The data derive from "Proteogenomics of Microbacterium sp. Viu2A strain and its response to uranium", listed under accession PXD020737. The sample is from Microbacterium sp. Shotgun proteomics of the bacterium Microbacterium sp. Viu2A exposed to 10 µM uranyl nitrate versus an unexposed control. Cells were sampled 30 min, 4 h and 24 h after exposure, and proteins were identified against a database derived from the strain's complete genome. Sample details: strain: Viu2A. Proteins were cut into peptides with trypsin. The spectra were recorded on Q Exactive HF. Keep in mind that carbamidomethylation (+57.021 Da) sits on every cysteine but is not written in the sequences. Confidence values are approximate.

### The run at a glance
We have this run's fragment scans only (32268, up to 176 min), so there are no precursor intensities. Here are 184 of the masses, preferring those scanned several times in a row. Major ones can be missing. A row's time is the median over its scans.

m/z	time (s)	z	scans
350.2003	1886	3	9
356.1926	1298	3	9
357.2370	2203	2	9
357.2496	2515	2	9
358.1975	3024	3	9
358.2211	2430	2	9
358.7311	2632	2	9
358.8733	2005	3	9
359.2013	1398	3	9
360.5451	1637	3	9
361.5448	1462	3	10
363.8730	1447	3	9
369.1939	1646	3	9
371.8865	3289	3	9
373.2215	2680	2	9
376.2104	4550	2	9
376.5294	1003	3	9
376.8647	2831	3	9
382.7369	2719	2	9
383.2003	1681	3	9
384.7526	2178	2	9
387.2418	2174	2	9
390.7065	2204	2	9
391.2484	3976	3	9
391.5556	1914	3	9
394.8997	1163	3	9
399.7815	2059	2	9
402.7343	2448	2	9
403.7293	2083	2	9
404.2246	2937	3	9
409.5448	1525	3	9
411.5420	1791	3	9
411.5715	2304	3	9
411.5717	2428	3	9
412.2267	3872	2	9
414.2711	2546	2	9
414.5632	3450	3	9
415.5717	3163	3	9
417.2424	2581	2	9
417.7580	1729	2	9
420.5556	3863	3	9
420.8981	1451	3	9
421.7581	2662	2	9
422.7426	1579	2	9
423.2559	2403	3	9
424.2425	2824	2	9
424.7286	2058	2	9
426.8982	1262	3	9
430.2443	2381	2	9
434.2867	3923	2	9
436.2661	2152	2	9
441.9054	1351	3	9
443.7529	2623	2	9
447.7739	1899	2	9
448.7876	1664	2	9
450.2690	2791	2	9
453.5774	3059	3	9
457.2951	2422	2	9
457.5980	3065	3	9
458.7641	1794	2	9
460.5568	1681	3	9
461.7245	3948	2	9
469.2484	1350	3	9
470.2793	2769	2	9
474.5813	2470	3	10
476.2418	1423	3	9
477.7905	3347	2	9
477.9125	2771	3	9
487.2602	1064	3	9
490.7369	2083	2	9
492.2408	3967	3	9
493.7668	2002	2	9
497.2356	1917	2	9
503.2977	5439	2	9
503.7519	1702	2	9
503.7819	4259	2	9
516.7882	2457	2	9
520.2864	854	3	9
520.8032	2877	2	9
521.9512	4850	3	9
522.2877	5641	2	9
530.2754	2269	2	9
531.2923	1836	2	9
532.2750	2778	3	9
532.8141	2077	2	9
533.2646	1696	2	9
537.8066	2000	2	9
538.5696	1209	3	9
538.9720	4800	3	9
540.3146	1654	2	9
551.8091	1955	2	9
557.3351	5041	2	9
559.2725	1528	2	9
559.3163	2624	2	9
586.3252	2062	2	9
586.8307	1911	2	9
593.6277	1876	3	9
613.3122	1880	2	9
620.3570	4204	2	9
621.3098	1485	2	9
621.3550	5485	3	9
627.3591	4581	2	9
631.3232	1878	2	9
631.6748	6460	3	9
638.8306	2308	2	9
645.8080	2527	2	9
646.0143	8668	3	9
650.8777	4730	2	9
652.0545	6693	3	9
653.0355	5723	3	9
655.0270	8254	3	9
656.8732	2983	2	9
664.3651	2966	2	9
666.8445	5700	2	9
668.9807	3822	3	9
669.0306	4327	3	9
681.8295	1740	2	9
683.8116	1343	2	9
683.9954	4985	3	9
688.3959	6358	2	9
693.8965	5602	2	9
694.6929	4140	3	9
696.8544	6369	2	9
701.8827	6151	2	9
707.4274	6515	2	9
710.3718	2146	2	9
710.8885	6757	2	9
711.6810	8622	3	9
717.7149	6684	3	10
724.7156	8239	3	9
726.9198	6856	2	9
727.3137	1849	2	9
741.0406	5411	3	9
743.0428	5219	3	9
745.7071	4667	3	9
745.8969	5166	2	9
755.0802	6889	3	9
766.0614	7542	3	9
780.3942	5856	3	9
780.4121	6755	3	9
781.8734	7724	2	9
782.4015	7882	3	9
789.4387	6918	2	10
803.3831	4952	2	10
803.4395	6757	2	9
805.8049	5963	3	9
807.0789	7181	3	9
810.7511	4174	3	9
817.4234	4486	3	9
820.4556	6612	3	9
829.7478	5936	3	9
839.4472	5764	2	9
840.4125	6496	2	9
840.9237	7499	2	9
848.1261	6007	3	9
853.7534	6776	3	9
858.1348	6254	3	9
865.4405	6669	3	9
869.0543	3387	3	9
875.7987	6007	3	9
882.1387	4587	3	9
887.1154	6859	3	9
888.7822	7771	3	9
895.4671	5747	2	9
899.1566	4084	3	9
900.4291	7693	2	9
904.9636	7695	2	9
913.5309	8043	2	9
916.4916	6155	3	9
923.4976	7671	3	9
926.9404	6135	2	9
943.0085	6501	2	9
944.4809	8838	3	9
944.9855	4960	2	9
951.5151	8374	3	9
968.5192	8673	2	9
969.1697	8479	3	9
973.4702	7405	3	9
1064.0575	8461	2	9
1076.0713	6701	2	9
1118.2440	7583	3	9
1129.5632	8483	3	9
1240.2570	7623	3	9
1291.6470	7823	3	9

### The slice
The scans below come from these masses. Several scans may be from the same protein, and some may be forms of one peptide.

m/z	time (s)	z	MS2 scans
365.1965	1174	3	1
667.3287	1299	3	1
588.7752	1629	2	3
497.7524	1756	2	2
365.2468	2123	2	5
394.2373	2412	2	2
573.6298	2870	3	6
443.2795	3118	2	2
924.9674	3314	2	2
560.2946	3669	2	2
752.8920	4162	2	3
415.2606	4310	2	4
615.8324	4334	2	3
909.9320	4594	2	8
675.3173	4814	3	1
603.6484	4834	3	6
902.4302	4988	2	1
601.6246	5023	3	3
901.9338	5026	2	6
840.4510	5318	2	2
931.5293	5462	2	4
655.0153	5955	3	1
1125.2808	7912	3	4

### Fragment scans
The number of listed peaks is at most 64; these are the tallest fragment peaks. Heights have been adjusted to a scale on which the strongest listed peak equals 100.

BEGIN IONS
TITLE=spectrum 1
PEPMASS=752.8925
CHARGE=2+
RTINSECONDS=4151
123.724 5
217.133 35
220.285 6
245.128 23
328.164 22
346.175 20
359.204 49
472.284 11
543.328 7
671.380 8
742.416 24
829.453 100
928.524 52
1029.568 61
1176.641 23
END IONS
Suggested sequence: SGSPFTVSAQALPSR (confidence 0.99)
Ion assignments: 245.128 y2-NH3, 328.164 int(PFT-H2O), 346.175 int(PFT), 359.204 y3, 472.284 y4, 543.328 y5, 671.380 y6, 742.416 y7, 829.453 y8, 928.524 y9, 1029.568 y10, 1176.641 y11

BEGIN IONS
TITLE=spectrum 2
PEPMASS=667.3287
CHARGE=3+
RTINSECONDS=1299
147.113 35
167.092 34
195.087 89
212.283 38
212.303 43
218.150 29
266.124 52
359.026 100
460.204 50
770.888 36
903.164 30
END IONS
Suggested sequence: GHAGHPLNEAADERANAAAK (confidence 0.90)
Ion assignments: 147.113 y1, 167.092 a2, 195.087 b2, 218.150 y2, 266.124 b3, 460.204 b5, 770.888 y15++

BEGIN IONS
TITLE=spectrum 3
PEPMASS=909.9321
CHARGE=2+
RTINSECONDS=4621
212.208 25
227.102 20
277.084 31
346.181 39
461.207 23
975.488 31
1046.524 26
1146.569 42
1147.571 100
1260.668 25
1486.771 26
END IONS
Suggested sequence: M(+15.99)EGPEITATEAVLDNGR (confidence 0.90)
Ion assignments: 277.084 b2, 346.181 y3, 461.207 y4, 1146.569 y11

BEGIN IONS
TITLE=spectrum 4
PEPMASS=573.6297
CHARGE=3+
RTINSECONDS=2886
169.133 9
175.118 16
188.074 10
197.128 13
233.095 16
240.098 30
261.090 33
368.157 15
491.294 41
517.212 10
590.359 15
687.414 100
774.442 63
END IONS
Suggested sequence: MEQQIDSLSPVTSKR (confidence 0.99)
Ion assignments: 169.133 int(PV-CO), 175.118 y1, 197.128 int(PV), 233.095 a2, 261.090 b2, 491.294 y4, 517.212 b4, 590.359 y5, 687.414 y6, 774.442 y7

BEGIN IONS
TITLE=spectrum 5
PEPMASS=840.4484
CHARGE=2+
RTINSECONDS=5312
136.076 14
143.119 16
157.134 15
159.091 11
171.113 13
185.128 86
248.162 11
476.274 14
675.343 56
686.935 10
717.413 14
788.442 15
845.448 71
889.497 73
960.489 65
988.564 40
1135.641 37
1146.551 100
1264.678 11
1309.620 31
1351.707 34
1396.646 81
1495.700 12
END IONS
Suggested sequence: VAGTSEFVTAIQLDTK (confidence 0.99)
Ion assignments: 143.119 a2, 171.113 b2, 248.162 y2, 476.274 y4, 717.413 y6, 788.442 y7, 889.497 y8, 988.564 y9, 1135.641 y10, 1264.678 y11, 1351.707 y12
Probable second peptide in the scan: IAVSYWDGLGNETVR/2 at m/z 840.42, with 185.128 b2, 675.343 y6, 845.448 y8, 1146.551 y10, 1309.620 y11, 1396.646 y12

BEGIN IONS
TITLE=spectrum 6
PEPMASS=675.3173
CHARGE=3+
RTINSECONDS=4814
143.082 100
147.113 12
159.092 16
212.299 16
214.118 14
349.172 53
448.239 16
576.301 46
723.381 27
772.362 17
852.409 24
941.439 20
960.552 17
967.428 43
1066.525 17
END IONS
Suggested sequence: AAASDERAWVDEFGAVSDK (confidence 0.99)
Ion assignments: 143.082 b2, 147.113 y1, 159.092 imm W, 214.118 b3, 349.172 y3, 448.239 y4, 576.301 y6, 723.381 y7, 772.362 b8, 852.409 y8, 941.439 y17++, 967.428 y9, 1066.525 y10

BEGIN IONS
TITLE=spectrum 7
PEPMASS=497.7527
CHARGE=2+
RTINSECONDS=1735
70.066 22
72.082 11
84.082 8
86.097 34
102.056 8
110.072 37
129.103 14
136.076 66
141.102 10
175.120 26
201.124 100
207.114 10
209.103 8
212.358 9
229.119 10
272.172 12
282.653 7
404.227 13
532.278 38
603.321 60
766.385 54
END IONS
Suggested sequence: DLYAQTQR (confidence 0.99)
Ion assignments: 86.097 imm L/I, 136.076 imm Y, 175.120 y1, 201.124 a2, 229.119 b2, 404.227 y3, 603.321 y5, 766.385 y6

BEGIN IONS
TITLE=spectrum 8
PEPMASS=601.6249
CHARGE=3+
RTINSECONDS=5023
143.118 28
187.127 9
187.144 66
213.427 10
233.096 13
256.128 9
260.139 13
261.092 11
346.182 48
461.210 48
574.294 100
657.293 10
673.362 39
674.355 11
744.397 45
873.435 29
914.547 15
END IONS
Relative to scan 3, this peptide measures about 16.00 Da lighter. Recurring here: scan 3's y3 and y4. Shifted by that mass: that scan's b2 to 261.092.
Suggested sequence: MEGPEITATEAVLDNGR (confidence 0.99)
Ion assignments: 233.096 a2, 261.092 b2, 346.182 y3, 461.210 y4, 574.294 y5, 657.293 b6, 673.362 y6, 744.397 y7, 873.435 y8

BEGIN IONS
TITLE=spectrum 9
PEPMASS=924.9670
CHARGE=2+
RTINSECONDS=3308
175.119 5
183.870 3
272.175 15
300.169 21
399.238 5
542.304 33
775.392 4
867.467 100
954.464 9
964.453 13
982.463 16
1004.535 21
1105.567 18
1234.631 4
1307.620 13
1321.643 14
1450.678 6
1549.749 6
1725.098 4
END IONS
Suggested sequence: WLVESETHPVEPAAQR (confidence 0.99)
Ion assignments: 175.119 y1, 272.175 a2, 300.169 b2, 399.238 b3, 542.304 y5, 775.392 y14++, 867.467 y8, 954.464 a8, 964.453 b8-H2O, 982.463 b8, 1004.535 y9, 1105.567 y10, 1234.631 y11, 1307.620 b11, 1321.643 y12, 1450.678 y13, 1549.749 y14

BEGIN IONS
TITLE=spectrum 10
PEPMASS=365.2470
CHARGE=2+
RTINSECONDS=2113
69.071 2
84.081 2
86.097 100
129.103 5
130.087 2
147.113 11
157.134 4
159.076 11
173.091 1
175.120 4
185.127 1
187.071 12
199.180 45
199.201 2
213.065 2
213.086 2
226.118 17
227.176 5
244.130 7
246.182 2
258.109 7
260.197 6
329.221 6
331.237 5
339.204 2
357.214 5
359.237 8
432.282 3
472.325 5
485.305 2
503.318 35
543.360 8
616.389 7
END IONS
Suggested sequence: LIATAIK (confidence 0.99)
Ion assignments: 84.081 imm K-NH3, 86.097 imm L/I, 129.103 y1-H2O, 130.087 y1-NH3, 147.113 y1, 157.134 int(IA-CO), 173.091 int(AT), 185.127 int(IA), 199.180 a2, 226.118 int(ATA-H2O), 227.176 b2, 244.130 int(ATA), 260.197 y2, 331.237 y3, 357.214 int(IATA), 432.282 y4, 485.305 y5-H2O, 503.318 y5

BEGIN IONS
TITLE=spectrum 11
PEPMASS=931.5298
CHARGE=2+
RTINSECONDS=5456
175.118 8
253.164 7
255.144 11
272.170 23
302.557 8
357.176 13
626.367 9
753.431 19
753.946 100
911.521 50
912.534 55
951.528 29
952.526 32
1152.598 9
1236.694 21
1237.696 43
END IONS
Suggested sequence: GLADIRPLDAEVQVIPR (confidence 0.90)
Ion assignments: 175.118 y1, 255.144 y2-NH3, 272.170 y2, 357.176 b4, 626.367 b6, 753.431 y13++, 911.521 y8, 951.528 b9, 952.526 b9 isotope, 1236.694 y11

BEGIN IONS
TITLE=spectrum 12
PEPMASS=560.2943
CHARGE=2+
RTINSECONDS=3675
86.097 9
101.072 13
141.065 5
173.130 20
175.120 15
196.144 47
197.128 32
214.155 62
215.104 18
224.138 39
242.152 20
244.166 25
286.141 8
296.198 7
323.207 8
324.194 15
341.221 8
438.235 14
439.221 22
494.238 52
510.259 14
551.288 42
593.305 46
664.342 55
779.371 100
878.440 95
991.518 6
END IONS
Suggested sequence: QLVDAVTSMR (confidence 0.99)
Ion assignments: 86.097 imm L/I, 101.072 a1, 175.120 y1, 214.155 a2, 215.104 int(VD), 224.138 b2-H2O, 242.152 b2, 286.141 int(VDA), 323.207 b3-H2O, 324.194 b3-NH3, 341.221 b3, 438.235 b4-H2O, 439.221 b4-NH3, 494.238 y4, 510.259 b5-NH3, 551.288 precursor-H2O++, 593.305 y5, 664.342 y6, 779.371 y7, 878.440 y8, 991.518 y9

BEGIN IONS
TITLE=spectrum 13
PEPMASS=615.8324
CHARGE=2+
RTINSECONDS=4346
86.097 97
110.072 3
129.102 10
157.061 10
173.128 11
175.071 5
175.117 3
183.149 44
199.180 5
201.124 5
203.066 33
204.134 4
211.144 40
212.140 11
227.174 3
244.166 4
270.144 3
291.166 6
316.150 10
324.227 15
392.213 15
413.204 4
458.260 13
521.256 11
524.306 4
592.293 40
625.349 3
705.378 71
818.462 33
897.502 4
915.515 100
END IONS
Suggested sequence: SDLPLLAETSGK (confidence 0.99)
Ion assignments: 86.097 imm L/I, 129.102 y1-H2O, 175.071 a2, 183.149 int(LP-CO), 199.180 int(LL-CO), 203.066 b2, 204.134 y2, 211.144 int(LP), 227.174 int(LL), 291.166 y3, 316.150 b3, 324.227 int(LPL), 392.213 y4, 413.204 b4, 458.260 y9++, 521.256 y5, 524.306 int(PLLAE), 592.293 y6, 705.378 y7, 818.462 y8, 897.502 y9-H2O, 915.515 y9

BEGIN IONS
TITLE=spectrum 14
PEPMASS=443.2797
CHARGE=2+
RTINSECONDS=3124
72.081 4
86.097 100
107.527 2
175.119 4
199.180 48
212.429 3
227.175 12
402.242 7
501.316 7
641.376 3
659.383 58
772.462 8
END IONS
Suggested sequence: ILGTVLNR (confidence 0.99)
Ion assignments: 72.081 imm V, 86.097 imm L/I, 175.119 y1, 199.180 a2, 227.175 b2, 402.242 y3, 501.316 y4, 641.376 y6-H2O, 659.383 y6, 772.462 y7

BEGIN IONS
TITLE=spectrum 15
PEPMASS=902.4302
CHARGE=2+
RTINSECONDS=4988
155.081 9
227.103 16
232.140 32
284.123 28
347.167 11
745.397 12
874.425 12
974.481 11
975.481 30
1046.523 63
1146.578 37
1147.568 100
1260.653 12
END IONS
Against scan 8, the neutral mass is about 0.99 Da heavier. Shifted by that mass: that scan's y3 to 347.167, y7 to 745.397, y8 to 874.425.
Suggested sequence: MEGPEITATEAVLDN(+0.98)GR (confidence 0.98)
Ion assignments: 155.081 int(GP), 227.103 int(PE), 232.140 y2, 347.167 y3, 745.397 y7, 874.425 y8, 975.481 y9, 1046.523 y10, 1147.568 y11, 1260.653 y12

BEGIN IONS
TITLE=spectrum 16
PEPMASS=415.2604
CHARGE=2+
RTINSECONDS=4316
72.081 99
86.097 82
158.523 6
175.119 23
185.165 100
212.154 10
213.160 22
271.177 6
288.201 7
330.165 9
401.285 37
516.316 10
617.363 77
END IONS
Suggested sequence: VLTDLLR (confidence 0.99)
Ion assignments: 72.081 imm V, 86.097 imm L/I, 175.119 y1, 185.165 a2, 213.160 b2, 271.177 y2-NH3, 288.201 y2, 330.165 int(LTD), 401.285 y3, 516.316 y4, 617.363 y5

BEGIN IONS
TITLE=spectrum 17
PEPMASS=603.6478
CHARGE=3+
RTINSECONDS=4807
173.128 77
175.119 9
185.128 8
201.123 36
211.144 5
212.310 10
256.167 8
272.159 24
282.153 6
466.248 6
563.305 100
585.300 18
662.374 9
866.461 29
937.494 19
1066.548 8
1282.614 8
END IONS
Suggested sequence: SLAALATDEAGFVPGPHR (confidence 0.99)
Ion assignments: 173.128 a2, 175.119 y1, 185.128 int(LA), 201.123 b2, 256.167 int(LAA), 272.159 b3, 282.153 y5++, 466.248 y4, 563.305 y5, 662.374 y6, 866.461 y8, 937.494 y9, 1066.548 y10, 1282.614 y12

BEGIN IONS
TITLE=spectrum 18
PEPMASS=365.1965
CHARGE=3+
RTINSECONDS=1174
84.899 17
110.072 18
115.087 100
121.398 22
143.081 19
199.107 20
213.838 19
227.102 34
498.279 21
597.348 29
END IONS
Suggested sequence: AAGAPEVHVSR (confidence 0.90)
Ion assignments: 110.072 imm H, 115.087 a2, 143.081 b2, 199.107 int(PE-CO), 227.102 int(PE), 498.279 y4, 597.348 y5

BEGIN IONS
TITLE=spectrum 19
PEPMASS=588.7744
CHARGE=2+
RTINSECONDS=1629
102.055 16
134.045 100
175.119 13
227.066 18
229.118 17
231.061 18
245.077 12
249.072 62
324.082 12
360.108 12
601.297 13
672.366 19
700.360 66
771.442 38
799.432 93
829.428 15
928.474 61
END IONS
Suggested sequence: VDRETVVEDD (confidence 0.99)
Ion assignments: 102.055 imm E, 134.045 y1, 227.066 int(ED-H2O), 229.118 int(VE), 231.061 y2-H2O, 245.077 int(ED), 249.072 y2, 360.108 y3-H2O, 601.297 b5, 672.366 a6, 700.360 b6, 771.442 a7, 799.432 b7, 928.474 b8

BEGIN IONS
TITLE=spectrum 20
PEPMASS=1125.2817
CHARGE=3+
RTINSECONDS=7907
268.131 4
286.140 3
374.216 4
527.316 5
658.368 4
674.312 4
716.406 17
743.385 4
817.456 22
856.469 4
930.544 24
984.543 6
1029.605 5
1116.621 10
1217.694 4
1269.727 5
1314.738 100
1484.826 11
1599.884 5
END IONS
Suggested sequence: VAGTSEFVTAIQLDTKLDGIPTSVLTGALTQAR (confidence 0.90)
Ion assignments: 286.140 int(LDG), 374.216 y3, 674.312 b7-H2O, 716.406 y7, 817.456 y8, 930.544 y9, 1029.605 y10, 1116.621 y11, 1217.694 y12, 1314.738 y13, 1484.826 y15, 1599.884 y16

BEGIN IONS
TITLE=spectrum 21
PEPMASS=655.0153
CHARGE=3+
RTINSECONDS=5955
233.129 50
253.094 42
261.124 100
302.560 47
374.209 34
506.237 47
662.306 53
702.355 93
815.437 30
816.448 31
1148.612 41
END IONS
Suggested sequence: HDPGVPVIPYLLGAGTDNK (confidence 0.90)
Ion assignments: 233.129 int(PY-CO), 253.094 b2, 261.124 int(PY), 374.209 int(IPY), 506.237 b5, 662.306 y7, 702.355 b7, 815.437 b8, 1148.612 y11

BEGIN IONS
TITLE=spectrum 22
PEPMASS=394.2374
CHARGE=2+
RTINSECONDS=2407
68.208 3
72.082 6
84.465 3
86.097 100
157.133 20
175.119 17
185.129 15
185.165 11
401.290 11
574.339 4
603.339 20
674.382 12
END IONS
Suggested sequence: IASDLIR (confidence 0.98)
Ion assignments: 86.097 imm L/I, 157.133 a2, 175.119 y1, 185.129 b2, 401.290 y3, 603.339 y5, 674.382 y6

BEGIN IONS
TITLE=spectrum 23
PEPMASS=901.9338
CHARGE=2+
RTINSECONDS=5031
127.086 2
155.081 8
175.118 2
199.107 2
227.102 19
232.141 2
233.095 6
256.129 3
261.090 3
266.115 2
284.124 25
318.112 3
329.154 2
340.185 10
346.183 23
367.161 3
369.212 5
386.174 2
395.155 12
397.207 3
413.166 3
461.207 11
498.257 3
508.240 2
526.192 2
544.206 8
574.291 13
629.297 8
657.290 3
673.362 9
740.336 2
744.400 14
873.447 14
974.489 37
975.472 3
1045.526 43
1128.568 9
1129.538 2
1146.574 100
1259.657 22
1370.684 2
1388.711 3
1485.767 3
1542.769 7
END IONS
The same neutral mass as scan 8, in a different charge state and at about the same time. Shared peaks include scan 8's b2, b6, y3, y4, y5, y6, y7 and y8.
Suggested sequence: MEGPEITATEAVLDNGR (confidence 0.99)
Ion assignments: 127.086 int(GP-CO), 155.081 int(GP), 175.118 y1, 199.107 int(PE-CO), 227.102 int(PE), 232.141 y2, 233.095 a2, 261.090 b2, 266.115 int(EGP-H2O), 284.124 int(EGP), 318.112 b3, 329.154 y3-NH3, 340.185 int(PEI), 346.183 y3, 397.207 int(GPEI), 413.166 int(EGPE), 461.207 y4, 526.192 b5-H2O, 544.206 b5, 574.291 y5, 629.297 a6, 657.290 b6, 673.362 y6, 744.400 y7, 873.447 y8, 974.489 y9, 1045.526 y10, 1128.568 y11-H2O, 1129.538 y11-NH3, 1146.574 y11, 1259.657 y12, 1370.684 y13-H2O, 1388.711 y13, 1542.769 y15

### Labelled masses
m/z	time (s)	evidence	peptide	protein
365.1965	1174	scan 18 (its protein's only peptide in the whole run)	AAGAPEVHVSR	SDR family oxidoreductase (A0AAD3ZXL1) (rests on one peptide)
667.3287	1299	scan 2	GHAGHPLNEAADERANAAAK	rnhA
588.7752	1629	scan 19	VDRETVVEDD	Potassium transporter Trk (A0ACD4B6U3)
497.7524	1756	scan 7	DLYAQTQR	Uncharacterized protein (A0A4Y4BC04)
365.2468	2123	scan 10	LIATAIK	rpsR
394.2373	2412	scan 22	IASDLIR	M20/M25/M40 family metallo-hydrolase (A0ACD4BAY0)
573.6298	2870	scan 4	MEQQIDSLSPVTSKR	pnp
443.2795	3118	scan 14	ILGTVLNR	non-specific protein-tyrosine kinase (A0AAD3ZXN1)
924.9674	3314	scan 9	WLVESETHPVEPAAQR	L-glutamate gamma-semialdehyde dehydrogenase (A0AAD3ZZ11)
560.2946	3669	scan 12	QLVDAVTSMR	L-glutamate gamma-semialdehyde dehydrogenase (A0AAD3ZZ11)
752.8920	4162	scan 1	SGSPFTVSAQALPSR	L-glutamate gamma-semialdehyde dehydrogenase (A0AAD3ZZ11)
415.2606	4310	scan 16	VLTDLLR	M20/M25/M40 family metallo-hydrolase (A0ACD4BAY0)
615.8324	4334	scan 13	SDLPLLAETSGK	L-glutamate gamma-semialdehyde dehydrogenase (A0AAD3ZZ11)
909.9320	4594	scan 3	M(+15.99)EGPEITATEAVLDNGR	pnp
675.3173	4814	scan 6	AAASDERAWVDEFGAVSDK	L-glutamate gamma-semialdehyde dehydrogenase (A0AAD3ZZ11)
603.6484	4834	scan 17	SLAALATDEAGFVPGPHR	L-glutamate gamma-semialdehyde dehydrogenase (A0AAD3ZZ11)
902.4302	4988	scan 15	MEGPEITATEAVLDN(+0.98)GR	pnp
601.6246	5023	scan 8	MEGPEITATEAVLDNGR	pnp
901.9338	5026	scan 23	MEGPEITATEAVLDNGR	pnp
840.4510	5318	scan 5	VAGTSEFVTAIQLDTK	pnp
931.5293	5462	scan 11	GLADIRPLDAEVQVIPR	pnp
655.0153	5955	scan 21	HDPGVPVIPYLLGAGTDNK	M20/M25/M40 family metallo-hydrolase (A0ACD4BAY0)
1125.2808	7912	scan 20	VAGTSEFVTAIQLDTKLDGIPTSVLTGALTQAR	pnp

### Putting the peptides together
- Scans 1, 6, 9, 12, 13 and 17: 6 peptides of L-glutamate gamma-semialdehyde dehydrogenase (F6W70_01005, A0AAD3ZZ11, Microbacterium maritypicum). These scans cover residues 22-37, 452-469, 716-727, 778-787, 988-1006 and 1046-1060 of its 1156 residues.
- Scans 3, 4, 5, 8, 11, 15, 20 and 23: 5 peptides of Polyribonucleotide nucleotidyltransferase (pnp, A0A4Y4B6L8, Microbacterium maritypicum). These scans cover residues 1-17, 361-377, 402-416 and 540-572 of its 758 residues.
- Scans 16, 21 and 22: 3 peptides of M20/M25/M40 family metallo-hydrolase (NMQ05_09200, A0ACD4BAY0, Microbacterium maritypicum). These scans cover residues 12-18, 360-378 and 423-429 of its 431 residues.